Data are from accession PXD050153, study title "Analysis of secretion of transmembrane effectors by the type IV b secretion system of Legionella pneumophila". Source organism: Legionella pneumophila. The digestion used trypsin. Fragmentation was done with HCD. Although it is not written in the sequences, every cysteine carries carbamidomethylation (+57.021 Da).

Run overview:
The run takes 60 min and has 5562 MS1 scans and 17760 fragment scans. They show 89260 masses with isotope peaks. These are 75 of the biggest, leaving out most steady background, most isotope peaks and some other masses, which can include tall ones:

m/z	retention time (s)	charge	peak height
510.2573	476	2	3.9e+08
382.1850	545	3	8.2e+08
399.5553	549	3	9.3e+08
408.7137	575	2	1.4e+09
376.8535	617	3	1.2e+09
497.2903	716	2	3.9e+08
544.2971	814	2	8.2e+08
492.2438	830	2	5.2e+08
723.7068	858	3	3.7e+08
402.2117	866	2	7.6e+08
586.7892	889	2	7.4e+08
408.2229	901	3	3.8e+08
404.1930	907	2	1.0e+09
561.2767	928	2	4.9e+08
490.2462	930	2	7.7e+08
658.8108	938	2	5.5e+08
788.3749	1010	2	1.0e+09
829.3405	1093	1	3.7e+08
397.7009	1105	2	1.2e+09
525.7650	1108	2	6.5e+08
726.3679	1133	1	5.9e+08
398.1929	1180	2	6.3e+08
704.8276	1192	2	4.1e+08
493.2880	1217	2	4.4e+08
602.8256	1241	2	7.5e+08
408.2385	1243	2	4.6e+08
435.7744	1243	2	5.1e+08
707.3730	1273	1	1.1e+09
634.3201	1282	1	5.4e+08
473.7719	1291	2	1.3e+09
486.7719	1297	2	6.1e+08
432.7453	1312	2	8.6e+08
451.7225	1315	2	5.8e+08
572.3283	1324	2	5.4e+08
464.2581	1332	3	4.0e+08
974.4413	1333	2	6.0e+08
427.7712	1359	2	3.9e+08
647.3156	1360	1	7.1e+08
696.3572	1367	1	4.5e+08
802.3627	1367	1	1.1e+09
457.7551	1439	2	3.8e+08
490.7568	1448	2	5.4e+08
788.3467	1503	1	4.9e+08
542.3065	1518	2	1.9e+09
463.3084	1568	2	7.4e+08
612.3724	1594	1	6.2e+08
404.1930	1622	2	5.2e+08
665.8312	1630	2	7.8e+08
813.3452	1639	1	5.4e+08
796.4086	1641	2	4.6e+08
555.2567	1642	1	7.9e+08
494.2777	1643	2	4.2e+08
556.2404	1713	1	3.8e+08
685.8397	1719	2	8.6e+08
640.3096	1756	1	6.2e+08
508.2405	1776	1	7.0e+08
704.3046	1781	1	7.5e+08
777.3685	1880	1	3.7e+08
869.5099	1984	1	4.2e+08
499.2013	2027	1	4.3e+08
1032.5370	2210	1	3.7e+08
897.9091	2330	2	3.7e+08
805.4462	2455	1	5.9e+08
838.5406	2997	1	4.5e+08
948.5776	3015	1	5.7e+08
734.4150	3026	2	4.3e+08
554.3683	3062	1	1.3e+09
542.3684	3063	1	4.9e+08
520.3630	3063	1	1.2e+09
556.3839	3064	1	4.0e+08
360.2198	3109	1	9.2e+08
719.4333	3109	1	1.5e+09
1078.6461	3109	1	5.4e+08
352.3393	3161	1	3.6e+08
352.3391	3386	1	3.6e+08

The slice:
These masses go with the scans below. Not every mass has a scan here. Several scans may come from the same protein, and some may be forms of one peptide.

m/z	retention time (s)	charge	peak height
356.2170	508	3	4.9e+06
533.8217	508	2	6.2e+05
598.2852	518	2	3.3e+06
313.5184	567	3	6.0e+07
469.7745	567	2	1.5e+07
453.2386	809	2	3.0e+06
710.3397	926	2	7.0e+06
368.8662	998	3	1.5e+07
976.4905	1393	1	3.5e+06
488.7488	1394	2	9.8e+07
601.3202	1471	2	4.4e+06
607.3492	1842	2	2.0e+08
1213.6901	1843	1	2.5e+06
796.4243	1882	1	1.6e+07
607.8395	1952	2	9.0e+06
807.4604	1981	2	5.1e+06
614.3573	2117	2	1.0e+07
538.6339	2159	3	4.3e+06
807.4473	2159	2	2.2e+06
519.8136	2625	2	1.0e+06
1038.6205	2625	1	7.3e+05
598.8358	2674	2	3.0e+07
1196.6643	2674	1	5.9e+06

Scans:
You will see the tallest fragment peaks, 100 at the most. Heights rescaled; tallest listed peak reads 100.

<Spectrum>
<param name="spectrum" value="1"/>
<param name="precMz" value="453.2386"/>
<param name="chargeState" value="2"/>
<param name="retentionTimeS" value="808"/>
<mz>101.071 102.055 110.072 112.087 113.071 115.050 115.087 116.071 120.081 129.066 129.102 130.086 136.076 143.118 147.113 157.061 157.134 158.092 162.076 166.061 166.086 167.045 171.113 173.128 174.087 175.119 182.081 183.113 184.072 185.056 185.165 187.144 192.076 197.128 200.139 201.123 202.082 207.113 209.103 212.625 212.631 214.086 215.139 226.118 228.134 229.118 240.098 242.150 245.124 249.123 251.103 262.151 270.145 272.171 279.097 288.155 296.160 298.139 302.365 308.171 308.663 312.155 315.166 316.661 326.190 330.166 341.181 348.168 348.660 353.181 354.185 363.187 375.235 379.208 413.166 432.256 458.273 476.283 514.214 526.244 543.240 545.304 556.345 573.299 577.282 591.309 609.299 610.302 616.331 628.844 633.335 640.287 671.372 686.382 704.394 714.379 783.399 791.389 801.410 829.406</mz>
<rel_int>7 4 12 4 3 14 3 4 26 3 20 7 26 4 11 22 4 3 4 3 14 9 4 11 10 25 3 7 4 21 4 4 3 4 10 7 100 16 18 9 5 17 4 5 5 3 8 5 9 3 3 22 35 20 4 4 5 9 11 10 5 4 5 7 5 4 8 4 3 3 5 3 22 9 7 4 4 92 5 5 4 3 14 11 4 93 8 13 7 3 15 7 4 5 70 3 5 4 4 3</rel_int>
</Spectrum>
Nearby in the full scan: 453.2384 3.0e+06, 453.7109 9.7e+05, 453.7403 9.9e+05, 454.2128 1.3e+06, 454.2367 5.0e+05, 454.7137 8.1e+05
First choice: SNLDTISR (confidence 95%)
Protein: 3-deoxy-D-manno-octulosonic acid transferase (JBJ86_05695, A0AAN5PH34)
Explained peaks:
- 175.119: y(1)
- 262.151: y(2)
- 375.235: y(3)
- 476.283: y(4)
- 591.309: y(5)
- 296.160: y(5)++
- 704.394: y(6)
- 202.082: b(2)
- 315.166: b(3)
- 158.092: y(1)-NH3
- 245.124: y(2)-NH3
- 458.273: y(4)-H2O
- 573.299: y(5)-H2O
- 686.382: y(6)-H2O
- 801.410: y(7)-NH3
- 184.072: b(2)-H2O
- 185.056: b(2)-NH3
- 298.139: b(3)-NH3
- 413.166: b(4)-NH3
- 514.214: b(5)-NH3
- 174.087: a(2)
- 173.128: int. IS-CO
- 183.113: int. IS-H2O
- 187.144: int. TI-CO
- 197.128: int. TI-H2O
- 200.139: int. NL-CO
- 201.123: int. IS
- 215.139: int. TI
- 228.134: int. NL
- 229.118: int. LD
- 312.155: int. LDT-H2O
- 330.166: int. LDT
- 112.087: R-NH3 immonium

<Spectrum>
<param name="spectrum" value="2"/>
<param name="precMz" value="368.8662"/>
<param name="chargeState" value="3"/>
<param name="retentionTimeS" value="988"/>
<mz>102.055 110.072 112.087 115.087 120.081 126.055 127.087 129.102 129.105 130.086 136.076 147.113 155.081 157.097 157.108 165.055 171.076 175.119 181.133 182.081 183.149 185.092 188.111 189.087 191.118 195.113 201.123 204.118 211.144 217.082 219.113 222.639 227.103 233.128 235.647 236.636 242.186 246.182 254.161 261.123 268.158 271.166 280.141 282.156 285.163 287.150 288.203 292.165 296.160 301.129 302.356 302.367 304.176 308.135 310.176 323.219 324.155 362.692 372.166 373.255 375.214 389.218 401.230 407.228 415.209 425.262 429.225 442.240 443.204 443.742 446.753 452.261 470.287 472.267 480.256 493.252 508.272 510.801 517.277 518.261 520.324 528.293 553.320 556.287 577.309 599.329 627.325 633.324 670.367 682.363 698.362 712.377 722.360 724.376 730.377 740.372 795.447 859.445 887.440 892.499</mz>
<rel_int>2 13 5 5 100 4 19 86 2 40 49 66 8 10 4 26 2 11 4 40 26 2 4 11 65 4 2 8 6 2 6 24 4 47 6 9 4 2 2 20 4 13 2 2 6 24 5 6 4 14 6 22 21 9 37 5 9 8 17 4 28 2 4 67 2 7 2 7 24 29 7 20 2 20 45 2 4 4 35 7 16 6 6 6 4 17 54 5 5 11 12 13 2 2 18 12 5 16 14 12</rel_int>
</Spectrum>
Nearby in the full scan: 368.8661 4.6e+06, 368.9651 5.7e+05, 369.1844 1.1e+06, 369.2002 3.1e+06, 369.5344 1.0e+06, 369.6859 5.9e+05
First choice: AFRPPEPYK (confidence 99%)
Protein: Large ribosomal subunit protein uL6 (rplF, Q5ZYM8)
Explained peaks:
- 147.113: y(1)
- 310.176: y(2)
- 407.228: y(3)
- 204.118: y(3)++
- 633.324: y(5)
- 730.377: y(6)
- 443.742: y(7)++
- 517.277: y(8)++
- 219.113: b(2)
- 375.214: b(3)
- 188.111: b(3)++
- 472.267: b(4)
- 236.636: b(4)++
- 285.163: b(5)++
- 698.362: b(6)
- 129.102: y(1)-H2O
- 130.086: y(1)-NH3
- 292.165: y(2)-H2O
- 389.218: y(3)-H2O
- 518.261: y(4)-H2O
- 508.272: y(8)-H2O++
- 191.118: a(2)
- 670.367: a(6)
- 195.113: int. PP
- 227.103: int. PE
- 233.128: int. PY-CO
- 254.161: int. RP
- 261.123: int. PY
- 304.176: int. FR
- 324.155: int. PPE
- 401.230: int. FRP
- 480.256: int. RPPE
- 102.055: E immonium
- 112.087: R-NH3 immonium
- 120.081: F immonium
- 136.076: Y immonium

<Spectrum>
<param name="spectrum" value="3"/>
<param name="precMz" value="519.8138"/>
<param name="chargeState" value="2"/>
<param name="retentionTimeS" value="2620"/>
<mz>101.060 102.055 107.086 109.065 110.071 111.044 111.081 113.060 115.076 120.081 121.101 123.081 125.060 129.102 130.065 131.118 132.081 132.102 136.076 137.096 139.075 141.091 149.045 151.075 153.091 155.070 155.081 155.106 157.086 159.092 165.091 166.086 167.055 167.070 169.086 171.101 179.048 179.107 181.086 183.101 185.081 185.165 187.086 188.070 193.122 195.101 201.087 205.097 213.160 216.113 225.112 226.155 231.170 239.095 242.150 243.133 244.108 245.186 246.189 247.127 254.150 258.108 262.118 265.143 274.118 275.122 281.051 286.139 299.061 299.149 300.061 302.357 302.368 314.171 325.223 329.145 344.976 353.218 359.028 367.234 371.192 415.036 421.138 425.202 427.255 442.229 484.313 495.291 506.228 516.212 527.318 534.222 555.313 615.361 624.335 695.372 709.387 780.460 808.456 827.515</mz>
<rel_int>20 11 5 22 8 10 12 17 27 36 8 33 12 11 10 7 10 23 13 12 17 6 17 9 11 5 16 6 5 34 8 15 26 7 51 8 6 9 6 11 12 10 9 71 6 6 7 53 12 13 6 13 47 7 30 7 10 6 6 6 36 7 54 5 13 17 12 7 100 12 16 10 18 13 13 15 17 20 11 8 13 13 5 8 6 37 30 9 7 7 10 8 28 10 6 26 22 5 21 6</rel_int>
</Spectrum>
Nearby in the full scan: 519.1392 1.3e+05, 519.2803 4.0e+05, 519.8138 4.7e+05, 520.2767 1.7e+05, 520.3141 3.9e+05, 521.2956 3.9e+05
First choice: LQEAIPGVVL (confidence 99%)
Protein: 3-deoxy-D-manno-octulosonic acid transferase (JBJ86_05695, A0AAN5PH34)
Explained peaks:
- 132.102: y(1)
- 231.170: y(2)
- 484.313: y(5)
- 242.150: b(2)
- 371.192: b(3)
- 442.229: b(4)
- 555.313: b(5)
- 709.387: b(7)
- 808.456: b(8)
- 213.160: y(2)-H2O
- 425.202: b(4)-NH3
- 527.318: a(5)
- 780.460: a(8)
- 102.055: E immonium

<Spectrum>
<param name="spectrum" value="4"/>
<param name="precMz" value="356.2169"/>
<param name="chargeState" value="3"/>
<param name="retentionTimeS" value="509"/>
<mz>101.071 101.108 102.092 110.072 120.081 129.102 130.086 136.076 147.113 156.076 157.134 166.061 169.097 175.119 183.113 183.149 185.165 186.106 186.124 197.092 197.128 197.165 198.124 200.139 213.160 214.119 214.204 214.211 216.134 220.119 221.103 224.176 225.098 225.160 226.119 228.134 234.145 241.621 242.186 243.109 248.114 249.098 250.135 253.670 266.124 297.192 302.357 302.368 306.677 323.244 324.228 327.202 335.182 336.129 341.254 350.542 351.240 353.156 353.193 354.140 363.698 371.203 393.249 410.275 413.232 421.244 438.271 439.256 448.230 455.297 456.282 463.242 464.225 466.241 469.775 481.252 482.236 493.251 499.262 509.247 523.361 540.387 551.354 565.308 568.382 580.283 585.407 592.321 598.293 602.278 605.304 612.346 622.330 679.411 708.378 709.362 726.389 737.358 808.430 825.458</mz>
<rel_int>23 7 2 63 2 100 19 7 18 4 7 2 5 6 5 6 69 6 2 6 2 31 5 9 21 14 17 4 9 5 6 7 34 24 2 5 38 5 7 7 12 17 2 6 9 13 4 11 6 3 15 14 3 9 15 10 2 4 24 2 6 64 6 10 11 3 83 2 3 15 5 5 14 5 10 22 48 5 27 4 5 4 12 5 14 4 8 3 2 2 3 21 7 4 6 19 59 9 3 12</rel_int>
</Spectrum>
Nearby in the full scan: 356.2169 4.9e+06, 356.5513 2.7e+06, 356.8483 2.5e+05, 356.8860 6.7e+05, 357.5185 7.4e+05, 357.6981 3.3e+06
First choice: KLVNIQHSK (confidence 99%)
Protein: Large ribosomal subunit protein uL6 (rplF, Q5ZYM8)
Explained peaks:
- 147.113: y(1)
- 234.145: y(2)
- 371.203: y(3)
- 186.106: y(3)++
- 499.262: y(4)
- 250.135: y(4)++
- 612.346: y(5)
- 306.677: y(5)++
- 726.389: y(6)
- 363.698: y(6)++
- 825.458: y(7)
- 413.232: y(7)++
- 469.775: y(8)++
- 242.186: b(2)
- 341.254: b(3)
- 455.297: b(4)
- 568.382: b(5)
- 129.102: y(1)-H2O
- 130.086: y(1)-NH3
- 216.134: y(2)-H2O
- 353.193: y(3)-H2O
- 481.252: y(4)-H2O
- 482.236: y(4)-NH3
- 241.621: y(4)-NH3++
- 708.378: y(6)-H2O
- 709.362: y(6)-NH3
- 808.430: y(7)-NH3
- 224.176: b(2)-H2O
- 225.160: b(2)-NH3
- 323.244: b(3)-H2O
- 324.228: b(3)-NH3
- 438.271: b(4)-NH3
- 551.354: b(5)-NH3
- 679.411: b(6)-NH3
- 101.108: a(1)
- 540.387: a(5)
- 350.542: prec-NH3+++
- 185.165: int. LV-CO
- 186.124: int. VN-CO
- 200.139: int. NI-CO
- 213.160: int. LV
- 214.119: int. VN
- 225.098: int. HS
- 228.134: int. NI
- 266.124: int. QH
- 327.202: int. LVN
- 353.156: int. QHS
- 466.241: int. IQHS
- 493.251: int. NIQH
- 101.071: Q immonium
- 110.072: H immonium

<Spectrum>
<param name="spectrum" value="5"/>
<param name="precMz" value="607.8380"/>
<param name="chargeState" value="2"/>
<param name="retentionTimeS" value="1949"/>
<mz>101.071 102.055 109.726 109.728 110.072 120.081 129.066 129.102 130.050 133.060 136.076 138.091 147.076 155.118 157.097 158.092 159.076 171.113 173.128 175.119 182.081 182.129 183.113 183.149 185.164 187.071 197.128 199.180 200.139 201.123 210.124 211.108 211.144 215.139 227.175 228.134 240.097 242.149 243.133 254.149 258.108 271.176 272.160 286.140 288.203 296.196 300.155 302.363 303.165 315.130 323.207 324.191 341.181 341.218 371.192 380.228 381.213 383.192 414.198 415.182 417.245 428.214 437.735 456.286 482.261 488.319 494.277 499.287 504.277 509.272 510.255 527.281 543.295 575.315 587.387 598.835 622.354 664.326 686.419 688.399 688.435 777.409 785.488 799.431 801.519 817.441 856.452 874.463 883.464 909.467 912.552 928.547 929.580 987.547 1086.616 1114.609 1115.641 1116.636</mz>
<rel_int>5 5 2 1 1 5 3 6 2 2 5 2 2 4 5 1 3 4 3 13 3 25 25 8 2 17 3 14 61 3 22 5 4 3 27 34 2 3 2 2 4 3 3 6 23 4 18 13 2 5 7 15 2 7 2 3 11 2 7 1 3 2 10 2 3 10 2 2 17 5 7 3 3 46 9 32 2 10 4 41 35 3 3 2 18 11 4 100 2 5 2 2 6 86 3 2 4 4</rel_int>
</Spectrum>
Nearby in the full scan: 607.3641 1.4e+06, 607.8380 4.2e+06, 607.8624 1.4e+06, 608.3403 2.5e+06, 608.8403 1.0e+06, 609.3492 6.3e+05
First choice: QVLGQ(+0.98)IASEIR (confidence 90%)
Protein: Large ribosomal subunit protein uL6 (rplF, Q5ZYM8)
Explained peaks:
- 175.119: y(1)
- 288.203: y(2)
- 417.245: y(3)
- 504.277: y(4)
- 575.315: y(5)
- 688.399: y(6)
- 817.441: y(7)
- 874.463: y(8)
- 437.735: y(8)++
- 987.547: y(9)
- 494.277: y(9)++
- 1086.616: y(10)
- 228.134: b(2)
- 341.218: b(3)
- 527.281: b(5)
- 158.092: y(1)-NH3
- 271.176: y(2)-NH3
- 799.431: y(7)-H2O
- 856.452: y(8)-H2O
- 210.124: b(2)-H2O
- 211.108: b(2)-NH3
- 323.207: b(3)-H2O
- 324.191: b(3)-NH3
- 380.228: b(4)-H2O
- 381.213: b(4)-NH3
- 509.272: b(5)-H2O
- 510.255: b(5)-NH3
- 622.354: b(6)-H2O
- 909.467: b(9)-H2O
- 101.071: a(1)
- 200.139: a(2)
- 499.287: a(5)
- 598.835: prec-H2O++
- 159.076: int. AS
- 171.113: int. LG
- 187.071: int. GQ(+0.98)
- 215.139: int. Q(+0.98)I-CO
- 243.133: int. Q(+0.98)I
- 254.149: int. IAS-H2O
- 272.160: int. IAS
- 300.155: int. LGQ(+0.98)
- 371.192: int. GQ(+0.98)IA
- 102.055: E immonium

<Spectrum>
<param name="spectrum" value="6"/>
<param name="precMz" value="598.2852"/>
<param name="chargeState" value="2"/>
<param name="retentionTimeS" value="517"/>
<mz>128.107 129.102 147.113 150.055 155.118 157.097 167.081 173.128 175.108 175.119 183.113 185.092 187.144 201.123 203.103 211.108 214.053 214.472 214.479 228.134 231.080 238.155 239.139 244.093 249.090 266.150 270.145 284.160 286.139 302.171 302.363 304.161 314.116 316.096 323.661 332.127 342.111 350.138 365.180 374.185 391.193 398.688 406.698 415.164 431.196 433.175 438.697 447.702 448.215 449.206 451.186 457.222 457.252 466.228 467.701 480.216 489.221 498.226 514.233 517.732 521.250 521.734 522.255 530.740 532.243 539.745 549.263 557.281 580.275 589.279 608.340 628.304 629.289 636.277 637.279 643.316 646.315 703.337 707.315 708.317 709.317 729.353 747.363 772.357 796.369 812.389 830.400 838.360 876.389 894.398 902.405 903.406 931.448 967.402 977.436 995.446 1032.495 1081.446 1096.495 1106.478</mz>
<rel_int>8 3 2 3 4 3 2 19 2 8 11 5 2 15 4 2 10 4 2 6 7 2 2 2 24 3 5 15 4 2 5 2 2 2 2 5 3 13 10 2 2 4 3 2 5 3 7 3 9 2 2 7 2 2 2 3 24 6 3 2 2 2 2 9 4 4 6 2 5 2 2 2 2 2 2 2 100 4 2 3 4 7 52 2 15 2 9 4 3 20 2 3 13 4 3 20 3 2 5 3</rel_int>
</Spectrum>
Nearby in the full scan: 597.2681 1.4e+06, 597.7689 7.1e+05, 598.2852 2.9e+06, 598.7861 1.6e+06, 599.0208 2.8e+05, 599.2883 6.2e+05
First choice: VTTM(+15.99)TPTGSER (confidence 99%)
Protein: 3-deoxy-D-manno-octulosonic acid transferase (JBJ86_05695, A0AAN5PH34)
Explained peaks:
- 175.119: y(1)
- 304.161: y(2)
- 391.193: y(3)
- 448.215: y(4)
- 549.263: y(5)
- 646.315: y(6)
- 323.661: y(6)++
- 747.363: y(7)
- 374.185: y(7)++
- 894.398: y(8)
- 447.702: y(8)++
- 995.446: y(9)
- 498.226: y(9)++
- 1096.495: y(10)
- 201.123: b(2)
- 302.171: b(3)
- 449.206: b(4)
- 628.304: y(6)-H2O
- 729.353: y(7)-H2O
- 365.180: y(7)-H2O++
- 830.400: y(8)-CH4SO
- 876.389: y(8)-H2O
- 438.697: y(8)-H2O++
- 931.448: y(9)-CH4SO
- 977.436: y(9)-H2O
- 466.228: y(9)-CH4SO++
- 489.221: y(9)-H2O++
- 1032.495: y(10)-CH4SO
- 539.745: y(10)-H2O++
- 183.113: b(2)-H2O
- 284.160: b(3)-H2O
- 431.196: b(4)-H2O
- 532.243: b(5)-H2O
- 173.128: a(2)
- 589.279: prec-H2O++
- 175.108: int. TT-CO
- 185.092: int. TT-H2O
- 203.103: int. TT
- 231.080: int. TM(+15.99)-H2O
- 249.090: int. TM(+15.99)
- 332.127: int. TTM(+15.99)-H2O
- 350.138: int. TTM(+15.99)
- 451.186: int. TTM(+15.99)T

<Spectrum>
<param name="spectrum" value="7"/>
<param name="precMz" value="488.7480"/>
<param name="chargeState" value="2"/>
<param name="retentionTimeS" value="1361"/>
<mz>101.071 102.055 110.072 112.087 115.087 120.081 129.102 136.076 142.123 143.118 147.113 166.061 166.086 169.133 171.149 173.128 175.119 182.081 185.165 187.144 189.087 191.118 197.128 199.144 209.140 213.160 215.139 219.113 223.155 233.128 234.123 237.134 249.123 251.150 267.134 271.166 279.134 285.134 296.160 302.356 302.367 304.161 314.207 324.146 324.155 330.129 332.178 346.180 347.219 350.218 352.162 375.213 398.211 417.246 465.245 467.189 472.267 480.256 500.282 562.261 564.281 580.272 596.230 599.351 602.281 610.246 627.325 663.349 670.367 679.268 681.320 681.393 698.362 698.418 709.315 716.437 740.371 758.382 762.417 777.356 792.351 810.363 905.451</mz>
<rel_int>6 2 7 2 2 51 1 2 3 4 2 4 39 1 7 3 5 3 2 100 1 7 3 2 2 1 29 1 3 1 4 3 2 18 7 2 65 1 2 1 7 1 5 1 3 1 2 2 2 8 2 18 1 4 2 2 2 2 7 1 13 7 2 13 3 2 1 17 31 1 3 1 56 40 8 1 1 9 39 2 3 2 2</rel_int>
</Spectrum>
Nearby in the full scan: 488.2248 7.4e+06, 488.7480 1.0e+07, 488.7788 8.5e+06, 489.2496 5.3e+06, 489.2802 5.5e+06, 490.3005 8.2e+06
Against scan 2, the neutral mass is about 128.10 Da lighter. Shared peaks include scan 2's b(2), b(3), b(4) and b(6). Shifted by that mass: that scan's y(2) to 182.081 (y(1) here), y(3) to 279.134 (y(2) here), y(6) to 602.281 (y(5) here).
First choice: AFRPPEPY (confidence 98%)
Protein: Large ribosomal subunit protein uL6 (rplF, Q5ZYM8)
Explained peaks:
- 182.081: y(1)
- 279.134: y(2)
- 602.281: y(5)
- 758.382: y(6)
- 905.451: y(7)
- 219.113: b(2)
- 375.213: b(3)
- 472.267: b(4)
- 698.362: b(6)
- 398.211: b(7)++
- 740.371: y(6)-H2O
- 191.118: a(2)
- 347.219: a(3)
- 670.367: a(6)
- 324.155: int. PPE
- 480.256: int. RPPE
- 102.055: E immonium
- 112.087: R-NH3 immonium
- 120.081: F immonium
- 136.076: Y immonium

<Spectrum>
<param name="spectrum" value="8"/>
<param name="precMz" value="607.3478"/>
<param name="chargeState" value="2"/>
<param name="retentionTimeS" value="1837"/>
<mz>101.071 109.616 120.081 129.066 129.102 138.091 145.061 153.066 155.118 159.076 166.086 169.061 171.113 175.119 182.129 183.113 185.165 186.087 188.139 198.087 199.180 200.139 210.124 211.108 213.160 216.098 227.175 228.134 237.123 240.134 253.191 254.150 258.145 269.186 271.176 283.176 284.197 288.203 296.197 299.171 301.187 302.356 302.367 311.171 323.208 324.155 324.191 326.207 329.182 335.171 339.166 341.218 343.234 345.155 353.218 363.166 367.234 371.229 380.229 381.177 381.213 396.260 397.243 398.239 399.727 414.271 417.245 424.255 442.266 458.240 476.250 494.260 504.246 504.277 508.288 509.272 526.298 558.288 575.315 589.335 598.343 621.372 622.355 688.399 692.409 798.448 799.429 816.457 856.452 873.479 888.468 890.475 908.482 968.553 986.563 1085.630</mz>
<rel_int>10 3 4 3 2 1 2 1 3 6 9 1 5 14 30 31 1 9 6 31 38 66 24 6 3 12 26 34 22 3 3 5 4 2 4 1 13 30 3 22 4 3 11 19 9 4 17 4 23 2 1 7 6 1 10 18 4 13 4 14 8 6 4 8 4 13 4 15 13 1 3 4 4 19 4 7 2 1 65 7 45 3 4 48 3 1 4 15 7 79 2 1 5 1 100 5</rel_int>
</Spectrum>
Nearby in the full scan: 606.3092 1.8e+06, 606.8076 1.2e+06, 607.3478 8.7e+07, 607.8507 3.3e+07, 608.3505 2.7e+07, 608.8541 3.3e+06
Relative to scan 5, this peptide measures about 0.98 Da lighter. The peaks in common include that scan's b(2), b(3), y(1), y(2), y(3), y(4), y(5) and y(6). Shifted by that mass: scan 5's b(5) to 526.298, y(7) to 816.457, y(8) to 873.479, y(9) to 986.563, y(10) to 1085.630.
First choice: QVLGQIASEIR (confidence 99%)
Protein: Large ribosomal subunit protein uL6 (rplF, Q5ZYM8)
Explained peaks:
- 175.119: y(1)
- 288.203: y(2)
- 417.245: y(3)
- 504.277: y(4)
- 575.315: y(5)
- 688.399: y(6)
- 816.457: y(7)
- 873.479: y(8)
- 986.563: y(9)
- 1085.630: y(10)
- 228.134: b(2)
- 341.218: b(3)
- 398.239: b(4)
- 526.298: b(5)
- 271.176: y(2)-NH3
- 558.288: y(5)-NH3
- 798.448: y(7)-H2O
- 799.429: y(7)-NH3
- 399.727: y(7)-H2O++
- 856.452: y(8)-NH3
- 968.553: y(9)-H2O
- 210.124: b(2)-H2O
- 211.108: b(2)-NH3
- 323.208: b(3)-H2O
- 324.191: b(3)-NH3
- 380.229: b(4)-H2O
- 381.213: b(4)-NH3
- 508.288: b(5)-H2O
- 509.272: b(5)-NH3
- 621.372: b(6)-H2O
- 622.355: b(6)-NH3
- 692.409: b(7)-H2O
- 908.482: b(9)-H2O
- 101.071: a(1)
- 200.139: a(2)
- 598.343: prec-H2O++
- 159.076: int. AS
- 171.113: int. LG
- 185.165: int. VL-CO
- 186.087: int. GQ
- 213.160: int. VL
- 299.171: int. LGQ

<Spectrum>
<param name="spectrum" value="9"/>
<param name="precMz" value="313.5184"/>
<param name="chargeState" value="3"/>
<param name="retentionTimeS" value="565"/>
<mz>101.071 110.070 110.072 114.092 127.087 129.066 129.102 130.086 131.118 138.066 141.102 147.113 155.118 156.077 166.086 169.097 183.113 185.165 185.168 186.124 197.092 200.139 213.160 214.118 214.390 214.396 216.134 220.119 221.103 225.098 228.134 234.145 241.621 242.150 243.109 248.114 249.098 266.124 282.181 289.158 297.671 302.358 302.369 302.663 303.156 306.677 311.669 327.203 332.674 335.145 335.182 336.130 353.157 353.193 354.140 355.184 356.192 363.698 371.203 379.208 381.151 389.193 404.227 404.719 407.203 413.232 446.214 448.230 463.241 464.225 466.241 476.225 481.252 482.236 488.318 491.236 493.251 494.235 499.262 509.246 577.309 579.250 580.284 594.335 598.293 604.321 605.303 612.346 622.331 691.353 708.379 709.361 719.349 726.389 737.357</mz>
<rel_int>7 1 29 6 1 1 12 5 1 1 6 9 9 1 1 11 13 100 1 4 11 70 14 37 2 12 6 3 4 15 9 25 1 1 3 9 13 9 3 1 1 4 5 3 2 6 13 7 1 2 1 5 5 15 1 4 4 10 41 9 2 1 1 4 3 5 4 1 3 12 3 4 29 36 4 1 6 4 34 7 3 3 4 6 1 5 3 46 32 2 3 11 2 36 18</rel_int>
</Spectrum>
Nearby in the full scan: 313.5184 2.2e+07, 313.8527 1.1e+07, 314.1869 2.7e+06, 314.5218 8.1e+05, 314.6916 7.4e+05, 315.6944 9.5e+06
Against scan 4, this peptide measures about 128.10 Da lighter. Shared peaks include scan 4's y(2), y(3), y(4), y(5), y(5)++, y(6), y(6)++ and y(7)++. Moved by the same mass: scan 4's b(3) to 213.160 (b(2) here), b(4) to 327.203 (b(3) here).
First choice: LVNIQHSK (confidence 99%)
Protein: Large ribosomal subunit protein uL6 (rplF, Q5ZYM8)
Explained peaks:
- 147.113: y(1)
- 234.145: y(2)
- 371.203: y(3)
- 499.262: y(4)
- 612.346: y(5)
- 306.677: y(5)++
- 726.389: y(6)
- 363.698: y(6)++
- 413.232: y(7)++
- 213.160: b(2)
- 327.203: b(3)
- 129.102: y(1)-H2O
- 130.086: y(1)-NH3
- 216.134: y(2)-H2O
- 353.193: y(3)-H2O
- 481.252: y(4)-H2O
- 482.236: y(4)-NH3
- 241.621: y(4)-NH3++
- 594.335: y(5)-H2O
- 297.671: y(5)-H2O++
- 708.379: y(6)-H2O
- 709.361: y(6)-NH3
- 355.184: y(6)-NH3++
- 404.227: y(7)-H2O++
- 404.719: y(7)-NH3++
- 185.165: a(2)
- 186.124: int. VN-CO
- 200.139: int. NI-CO
- 214.118: int. VN
- 225.098: int. HS
- 228.134: int. NI
- 242.150: int. IQ
- 266.124: int. QH
- 335.145: int. QHS-H2O
- 353.157: int. QHS
- 356.192: int. NIQ
- 379.208: int. IQH
- 466.241: int. IQHS
- 493.251: int. NIQH
- 101.071: Q immonium
- 110.072: H immonium

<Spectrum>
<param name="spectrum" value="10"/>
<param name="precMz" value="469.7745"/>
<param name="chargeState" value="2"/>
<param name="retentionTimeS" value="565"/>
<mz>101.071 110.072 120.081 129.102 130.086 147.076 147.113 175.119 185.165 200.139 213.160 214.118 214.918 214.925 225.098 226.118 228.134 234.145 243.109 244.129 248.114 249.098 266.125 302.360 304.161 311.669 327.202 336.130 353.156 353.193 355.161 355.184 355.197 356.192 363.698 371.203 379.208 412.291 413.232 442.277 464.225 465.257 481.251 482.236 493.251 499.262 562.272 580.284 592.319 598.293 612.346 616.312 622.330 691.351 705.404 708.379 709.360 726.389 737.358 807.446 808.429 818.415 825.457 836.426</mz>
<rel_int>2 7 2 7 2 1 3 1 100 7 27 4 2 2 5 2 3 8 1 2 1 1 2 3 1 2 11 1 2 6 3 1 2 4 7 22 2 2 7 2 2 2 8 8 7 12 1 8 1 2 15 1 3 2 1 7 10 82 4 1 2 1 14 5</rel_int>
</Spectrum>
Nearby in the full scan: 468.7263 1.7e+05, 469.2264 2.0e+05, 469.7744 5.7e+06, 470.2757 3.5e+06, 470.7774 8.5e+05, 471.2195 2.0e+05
The same neutral mass as scan 9, in a different charge state and at about the same time. The peaks in common include that scan's y(1), y(2), y(3), y(4), y(5), y(6), y(6)++ and y(7)++.
First choice: LVNIQHSK (confidence 99%)
Protein: Large ribosomal subunit protein uL6 (rplF, Q5ZYM8)
Explained peaks:
- 147.113: y(1)
- 234.145: y(2)
- 371.203: y(3)
- 499.262: y(4)
- 612.346: y(5)
- 726.389: y(6)
- 363.698: y(6)++
- 825.457: y(7)
- 413.232: y(7)++
- 213.160: b(2)
- 327.202: b(3)
- 705.404: b(6)
- 129.102: y(1)-H2O
- 130.086: y(1)-NH3
- 353.193: y(3)-H2O
- 481.251: y(4)-H2O
- 482.236: y(4)-NH3
- 708.379: y(6)-H2O
- 709.360: y(6)-NH3
- 355.184: y(6)-NH3++
- 807.446: y(7)-H2O
- 808.429: y(7)-NH3
- 185.165: a(2)
- 200.139: int. NI-CO
- 214.118: int. VN
- 225.098: int. HS
- 228.134: int. NI
- 266.125: int. QH
- 353.156: int. QHS
- 356.192: int. NIQ
- 379.208: int. IQH
- 493.251: int. NIQH
- 101.071: Q immonium
- 110.072: H immonium

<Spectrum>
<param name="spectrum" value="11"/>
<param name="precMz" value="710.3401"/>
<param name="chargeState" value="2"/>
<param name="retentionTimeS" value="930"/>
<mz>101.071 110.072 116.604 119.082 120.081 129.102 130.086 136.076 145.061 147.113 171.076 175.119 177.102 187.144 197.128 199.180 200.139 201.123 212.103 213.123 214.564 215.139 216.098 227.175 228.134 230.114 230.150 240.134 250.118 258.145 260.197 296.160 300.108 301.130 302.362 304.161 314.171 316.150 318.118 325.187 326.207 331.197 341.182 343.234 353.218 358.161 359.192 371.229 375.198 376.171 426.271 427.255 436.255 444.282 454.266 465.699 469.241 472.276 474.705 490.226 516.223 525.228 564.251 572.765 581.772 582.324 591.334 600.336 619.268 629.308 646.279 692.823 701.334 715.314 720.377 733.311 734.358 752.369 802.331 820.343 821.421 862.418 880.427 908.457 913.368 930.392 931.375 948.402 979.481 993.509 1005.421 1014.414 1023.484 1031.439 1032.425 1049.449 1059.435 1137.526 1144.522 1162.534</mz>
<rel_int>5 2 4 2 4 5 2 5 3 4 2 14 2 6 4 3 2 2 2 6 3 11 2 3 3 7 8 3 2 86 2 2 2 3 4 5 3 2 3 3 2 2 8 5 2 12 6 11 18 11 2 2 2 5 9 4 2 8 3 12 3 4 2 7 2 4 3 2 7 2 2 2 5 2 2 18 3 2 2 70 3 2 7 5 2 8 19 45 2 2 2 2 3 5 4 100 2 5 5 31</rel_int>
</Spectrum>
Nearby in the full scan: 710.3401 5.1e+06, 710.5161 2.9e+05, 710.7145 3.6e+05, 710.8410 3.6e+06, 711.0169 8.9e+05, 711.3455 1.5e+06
First choice: SGILTQSNEDAER (confidence 99%)
Protein: 3-deoxy-D-manno-octulosonic acid transferase (JBJ86_05695, A0AAN5PH34)
Explained peaks:
- 175.119: y(1)
- 304.161: y(2)
- 375.198: y(3)
- 490.226: y(4)
- 619.268: y(5)
- 733.311: y(6)
- 820.343: y(7)
- 948.402: y(8)
- 474.705: y(8)++
- 1049.449: y(9)
- 525.228: y(9)++
- 1162.534: y(10)
- 581.772: y(10)++
- 145.061: b(2)
- 258.145: b(3)
- 371.229: b(4)
- 472.276: b(5)
- 600.336: b(6)
- 802.331: y(7)-H2O
- 930.392: y(8)-H2O
- 931.375: y(8)-NH3
- 465.699: y(8)-H2O++
- 1031.439: y(9)-H2O
- 1032.425: y(9)-NH3
- 516.223: y(9)-H2O++
- 1144.522: y(10)-H2O
- 572.765: y(10)-H2O++
- 629.308: y(11)-H2O++
- 240.134: b(3)-H2O
- 353.218: b(4)-H2O
- 454.266: b(5)-H2O
- 582.324: b(6)-H2O
- 230.150: a(3)
- 343.234: a(4)
- 444.282: a(5)
- 701.334: prec-H2O++
- 187.144: int. LT-CO
- 197.128: int. LT-H2O
- 199.180: int. IL-CO
- 212.103: int. TQ-H2O
- 215.139: int. LT
- 216.098: int. QS
- 227.175: int. IL
- 230.114: int. TQ
- 101.071: Q immonium

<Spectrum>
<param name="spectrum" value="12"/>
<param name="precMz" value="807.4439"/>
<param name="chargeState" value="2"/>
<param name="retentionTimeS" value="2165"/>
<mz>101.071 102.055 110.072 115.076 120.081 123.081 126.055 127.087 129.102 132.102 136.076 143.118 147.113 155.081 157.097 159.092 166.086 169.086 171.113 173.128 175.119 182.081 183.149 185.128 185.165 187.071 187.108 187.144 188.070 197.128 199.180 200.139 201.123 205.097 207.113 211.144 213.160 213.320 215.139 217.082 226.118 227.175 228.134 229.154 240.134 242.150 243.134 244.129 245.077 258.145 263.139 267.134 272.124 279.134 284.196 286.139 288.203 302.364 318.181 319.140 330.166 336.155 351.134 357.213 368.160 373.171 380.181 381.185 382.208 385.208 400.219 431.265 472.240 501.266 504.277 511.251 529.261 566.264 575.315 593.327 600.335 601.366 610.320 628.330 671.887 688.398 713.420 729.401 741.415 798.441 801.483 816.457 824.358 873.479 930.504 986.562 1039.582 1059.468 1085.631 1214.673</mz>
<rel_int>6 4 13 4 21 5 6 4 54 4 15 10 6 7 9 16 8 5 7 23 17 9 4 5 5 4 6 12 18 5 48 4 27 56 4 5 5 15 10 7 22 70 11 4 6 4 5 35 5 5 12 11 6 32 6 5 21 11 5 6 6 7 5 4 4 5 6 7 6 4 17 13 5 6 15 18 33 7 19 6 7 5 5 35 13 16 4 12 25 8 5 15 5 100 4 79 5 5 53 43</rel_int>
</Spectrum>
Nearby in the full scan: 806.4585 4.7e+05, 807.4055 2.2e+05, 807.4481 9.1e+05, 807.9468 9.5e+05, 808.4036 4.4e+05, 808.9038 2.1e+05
Against scan 5, this peptide measures about 399.21 Da heavier. Recurring here: scan 5's y(1), y(2), y(4), y(5) and y(6). Shifted by that mass: that scan's y(3) to 816.457 (y(7) here).
First choice: GVDKQ(+0.98)VLGQIASEIR (confidence 99%)
Protein: Large ribosomal subunit protein uL6 (rplF, Q5ZYM8)
Explained peaks:
- 175.119: y(1)
- 288.203: y(2)
- 504.277: y(4)
- 575.315: y(5)
- 688.398: y(6)
- 816.457: y(7)
- 873.479: y(8)
- 986.562: y(9)
- 1085.631: y(10)
- 1214.673: y(11)
- 671.887: y(12)++
- 729.401: y(13)++
- 157.097: b(2)
- 272.124: b(3)
- 400.219: b(4)
- 529.261: b(5)
- 628.330: b(6)
- 741.415: b(7)
- 798.441: b(8)
- 1039.582: b(10)
- 382.208: b(4)-H2O
- 511.251: b(5)-H2O
- 610.320: b(6)-H2O
- 129.102: a(2)
- 244.129: a(3)
- 501.266: a(5)
- 600.335: a(6)
- 713.420: a(7)
- 143.118: int. LG-CO
- 171.113: int. LG
- 185.128: int. IA
- 185.165: int. VL-CO
- 213.160: int. VL
- 215.139: int. EI-CO
- 217.082: int. SE
- 242.150: int. QI
- 243.134: int. EI
- 258.145: int. KQ(+0.98)
- 330.166: int. SEI
- 357.213: int. KQ(+0.98)V
- 373.171: int. DKQ(+0.98)
- 472.240: int. VDKQ(+0.98)
- 101.071: Q immonium
- 102.055: E immonium

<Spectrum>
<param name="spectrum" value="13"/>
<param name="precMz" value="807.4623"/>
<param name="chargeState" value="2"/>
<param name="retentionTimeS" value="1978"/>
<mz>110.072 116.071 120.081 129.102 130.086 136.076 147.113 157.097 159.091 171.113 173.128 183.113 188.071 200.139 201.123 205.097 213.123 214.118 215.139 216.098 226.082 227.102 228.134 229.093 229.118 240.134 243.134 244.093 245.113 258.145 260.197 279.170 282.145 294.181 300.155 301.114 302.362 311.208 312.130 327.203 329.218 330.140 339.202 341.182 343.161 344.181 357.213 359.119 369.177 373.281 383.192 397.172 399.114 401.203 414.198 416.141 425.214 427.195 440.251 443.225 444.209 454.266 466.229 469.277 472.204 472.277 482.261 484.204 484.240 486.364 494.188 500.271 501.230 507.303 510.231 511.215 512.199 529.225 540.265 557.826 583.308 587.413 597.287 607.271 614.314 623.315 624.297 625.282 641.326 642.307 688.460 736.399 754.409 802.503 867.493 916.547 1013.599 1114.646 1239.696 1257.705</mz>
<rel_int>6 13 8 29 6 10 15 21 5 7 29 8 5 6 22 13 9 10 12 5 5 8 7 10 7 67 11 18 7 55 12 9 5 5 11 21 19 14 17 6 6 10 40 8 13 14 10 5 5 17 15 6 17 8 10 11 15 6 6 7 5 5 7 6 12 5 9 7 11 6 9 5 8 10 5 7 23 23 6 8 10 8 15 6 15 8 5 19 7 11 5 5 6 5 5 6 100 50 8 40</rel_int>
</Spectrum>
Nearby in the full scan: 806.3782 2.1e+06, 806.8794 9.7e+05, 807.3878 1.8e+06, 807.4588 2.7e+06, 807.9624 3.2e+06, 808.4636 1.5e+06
First choice: GVTVE(+14.02)TPNNTTILLK (confidence 90%)
Protein: Large ribosomal subunit protein uL6 (rplF, Q5ZYM8)
Explained peaks:
- 147.113: y(1)
- 260.197: y(2)
- 373.281: y(3)
- 486.364: y(4)
- 587.413: y(5)
- 688.460: y(6)
- 802.503: y(7)
- 916.547: y(8)
- 1013.599: y(9)
- 507.303: y(9)++
- 1114.646: y(10)
- 557.826: y(10)++
- 1257.705: y(11)
- 157.097: b(2)
- 258.145: b(3)
- 357.213: b(4)
- 500.271: b(5)
- 130.086: y(1)-NH3
- 1239.696: y(11)-H2O
- 240.134: b(3)-H2O
- 339.202: b(4)-H2O
- 482.261: b(5)-H2O
- 583.308: b(6)-H2O
- 129.102: a(2)
- 329.218: a(4)
- 472.277: a(5)
- 173.128: int. VT-CO
- 183.113: int. VT-H2O
- 201.123: int. VT
- 215.139: int. TI
- 216.098: int. NT
- 227.102: int. E(+14.02)T-H2O
- 229.093: int. NN
- 243.134: int. VE(+14.02)
- 245.113: int. E(+14.02)T
- 312.130: int. NNT-H2O
- 330.140: int. NNT
- 344.181: int. TVE(+14.02)
- 427.195: int. TPNN
- 641.326: int. PNNTTI

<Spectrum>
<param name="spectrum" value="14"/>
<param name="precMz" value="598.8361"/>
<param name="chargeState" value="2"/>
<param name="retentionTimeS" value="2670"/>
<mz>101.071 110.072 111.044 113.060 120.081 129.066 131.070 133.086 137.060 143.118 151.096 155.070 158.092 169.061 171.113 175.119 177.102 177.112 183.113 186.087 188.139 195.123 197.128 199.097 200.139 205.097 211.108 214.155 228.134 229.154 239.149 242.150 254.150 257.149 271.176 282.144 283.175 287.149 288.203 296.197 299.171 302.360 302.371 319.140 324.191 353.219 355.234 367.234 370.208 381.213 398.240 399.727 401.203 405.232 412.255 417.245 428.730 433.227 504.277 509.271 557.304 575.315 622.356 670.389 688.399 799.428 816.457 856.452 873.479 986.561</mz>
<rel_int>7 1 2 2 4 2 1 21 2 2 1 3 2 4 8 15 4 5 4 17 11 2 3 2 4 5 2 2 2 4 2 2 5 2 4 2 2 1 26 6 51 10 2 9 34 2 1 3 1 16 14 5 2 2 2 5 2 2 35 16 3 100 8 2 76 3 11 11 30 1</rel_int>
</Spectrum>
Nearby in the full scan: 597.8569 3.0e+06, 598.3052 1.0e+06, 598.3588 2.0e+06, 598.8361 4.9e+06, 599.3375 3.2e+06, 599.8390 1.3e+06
Against scan 8, this peptide measures about 17.02 Da lighter. Shared peaks include that scan's y(2), y(3), y(4), y(5), y(6), y(7), y(8) and y(9). Moved by the same mass: scan 8's b(2) to 211.108, b(3) to 324.191, b(4) to 381.213, b(5) to 509.271.
First choice: (-17.03)-QVLGQIASEIR (confidence 99%)
Protein: Large ribosomal subunit protein uL6 (rplF, Q5ZYM8)
Explained peaks:
- 175.119: y(1)
- 288.203: y(2)
- 417.245: y(3)
- 504.277: y(4)
- 575.315: y(5)
- 688.399: y(6)
- 816.457: y(7)
- 873.479: y(8)
- 986.561: y(9)
- 211.108: b(2)
- 324.191: b(3)
- 381.213: b(4)
- 509.271: b(5)
- 622.356: b(6)
- 158.092: y(1)-NH3
- 271.176: y(2)-NH3
- 557.304: y(5)-H2O
- 670.389: y(6)-H2O
- 799.428: y(7)-NH3
- 399.727: y(7)-H2O++
- 856.452: y(8)-NH3
- 428.730: y(8)-NH3++
- 183.113: a(2)
- 296.197: a(3)
- 353.219: a(4)
- 143.118: int. LG-CO
- 171.113: int. LG
- 186.087: int. GQ
- 214.155: int. QI-CO
- 242.150: int. QI
- 299.171: int. LGQ
- 370.208: int. GQIA
- 398.240: int. VLGQ
- 401.203: int. IASE
- 412.255: int. LGQI
- 101.071: Q immonium

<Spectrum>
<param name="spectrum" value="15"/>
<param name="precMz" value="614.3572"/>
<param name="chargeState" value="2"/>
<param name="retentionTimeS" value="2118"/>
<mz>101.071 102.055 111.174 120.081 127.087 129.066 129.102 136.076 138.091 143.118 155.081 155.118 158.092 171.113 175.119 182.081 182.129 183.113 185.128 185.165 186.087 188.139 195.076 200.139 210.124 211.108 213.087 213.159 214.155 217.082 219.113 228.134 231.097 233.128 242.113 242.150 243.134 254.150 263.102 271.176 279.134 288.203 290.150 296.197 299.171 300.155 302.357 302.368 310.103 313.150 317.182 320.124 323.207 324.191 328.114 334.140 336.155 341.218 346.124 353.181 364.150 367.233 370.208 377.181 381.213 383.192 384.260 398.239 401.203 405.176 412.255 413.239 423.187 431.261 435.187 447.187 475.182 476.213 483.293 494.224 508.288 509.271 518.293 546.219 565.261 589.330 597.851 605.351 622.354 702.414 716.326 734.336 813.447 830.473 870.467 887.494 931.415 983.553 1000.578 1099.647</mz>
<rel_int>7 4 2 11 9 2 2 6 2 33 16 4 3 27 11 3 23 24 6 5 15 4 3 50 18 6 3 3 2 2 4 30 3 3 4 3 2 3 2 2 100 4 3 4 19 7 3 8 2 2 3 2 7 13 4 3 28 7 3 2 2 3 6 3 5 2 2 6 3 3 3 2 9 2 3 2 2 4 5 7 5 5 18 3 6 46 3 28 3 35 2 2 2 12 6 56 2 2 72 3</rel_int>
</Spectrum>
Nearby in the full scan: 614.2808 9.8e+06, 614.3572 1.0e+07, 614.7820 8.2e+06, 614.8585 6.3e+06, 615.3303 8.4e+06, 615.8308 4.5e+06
Compared with scan 8, the neutral mass is about 14.02 Da heavier. The peaks in common include scan 8's b(2), b(3), b(4), y(1) and y(2). Moved by the same mass: scan 8's y(3) to 431.261, y(4) to 518.293, y(5) to 589.330, y(6) to 702.414, y(7) to 830.473.
First choice: QVLGQIASE(+14.02)IR (confidence 90%)
Protein: Large ribosomal subunit protein uL6 (rplF, Q5ZYM8)
Explained peaks:
- 175.119: y(1)
- 288.203: y(2)
- 431.261: y(3)
- 518.293: y(4)
- 589.330: y(5)
- 702.414: y(6)
- 830.473: y(7)
- 887.494: y(8)
- 1000.578: y(9)
- 1099.647: y(10)
- 228.134: b(2)
- 341.218: b(3)
- 398.239: b(4)
- 158.092: y(1)-NH3
- 271.176: y(2)-NH3
- 813.447: y(7)-NH3
- 870.467: y(8)-NH3
- 983.553: y(9)-NH3
- 210.124: b(2)-H2O
- 211.108: b(2)-NH3
- 323.207: b(3)-H2O
- 324.191: b(3)-NH3
- 381.213: b(4)-NH3
- 508.288: b(5)-H2O
- 509.271: b(5)-NH3
- 622.354: b(6)-NH3
- 101.071: a(1)
- 200.139: a(2)
- 605.351: prec-H2O++
- 143.118: int. LG-CO
- 171.113: int. LG
- 185.128: int. IA
- 185.165: int. VL-CO
- 186.087: int. GQ
- 213.087: int. SE(+14.02)-H2O
- 213.159: int. VL
- 214.155: int. QI-CO
- 231.097: int. SE(+14.02)
- 242.150: int. QI
- 299.171: int. LGQ
- 370.208: int. GQIA
- 412.255: int. LGQI

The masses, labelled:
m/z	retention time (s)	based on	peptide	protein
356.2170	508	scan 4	KLVNIQHSK	rplF
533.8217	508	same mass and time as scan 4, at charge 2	KLVNIQHSK	rplF
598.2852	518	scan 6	VTTM(+15.99)TPTGSER	3-deoxy-D-manno-octulosonic acid transferase (A0AAN5PH34)
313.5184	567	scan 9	LVNIQHSK	rplF
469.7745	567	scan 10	LVNIQHSK	rplF
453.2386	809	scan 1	SNLDTISR	3-deoxy-D-manno-octulosonic acid transferase (A0AAN5PH34)
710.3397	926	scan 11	SGILTQSNEDAER	3-deoxy-D-manno-octulosonic acid transferase (A0AAN5PH34)
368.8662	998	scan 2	AFRPPEPYK	rplF
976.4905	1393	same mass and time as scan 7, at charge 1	AFRPPEPY	rplF
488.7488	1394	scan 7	AFRPPEPY	rplF
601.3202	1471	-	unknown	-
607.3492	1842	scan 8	QVLGQIASEIR	rplF
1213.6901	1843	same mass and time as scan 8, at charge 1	QVLGQIASEIR	rplF
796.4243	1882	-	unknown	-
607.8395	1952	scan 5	QVLGQ(+0.98)IASEIR	rplF
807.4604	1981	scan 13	GVTVE(+14.02)TPNNTTILLK	rplF
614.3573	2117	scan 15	QVLGQIASE(+14.02)IR	rplF
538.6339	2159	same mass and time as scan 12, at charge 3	GVDKQ(+0.98)VLGQIASEIR	rplF
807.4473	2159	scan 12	GVDKQ(+0.98)VLGQIASEIR	rplF
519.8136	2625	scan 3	LQEAIPGVVL	3-deoxy-D-manno-octulosonic acid transferase (A0AAN5PH34)
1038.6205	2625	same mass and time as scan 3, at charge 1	LQEAIPGVVL	3-deoxy-D-manno-octulosonic acid transferase (A0AAN5PH34)
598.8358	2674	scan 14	(-17.03)-QVLGQIASEIR	rplF
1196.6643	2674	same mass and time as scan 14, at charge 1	(-17.03)-QVLGQIASEIR	rplF

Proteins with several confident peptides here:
- Scans 1, 3, 6 and 11: 4 peptides of 3-deoxy-D-manno-octulosonic acid transferase (JBJ86_05695, A0AAN5PH34). These scans cover residues 81-91, 177-189, 254-263 and 291-298 of its 421 residues.
- Scans 2, 4, 5, 7, 8, 9, 10, 12, 13, 14 and 15: 7 peptides of Large ribosomal subunit protein uL6 (rplF, Q5ZYM8). These scans cover residues 39-47 and 122-160 of its 179 residues.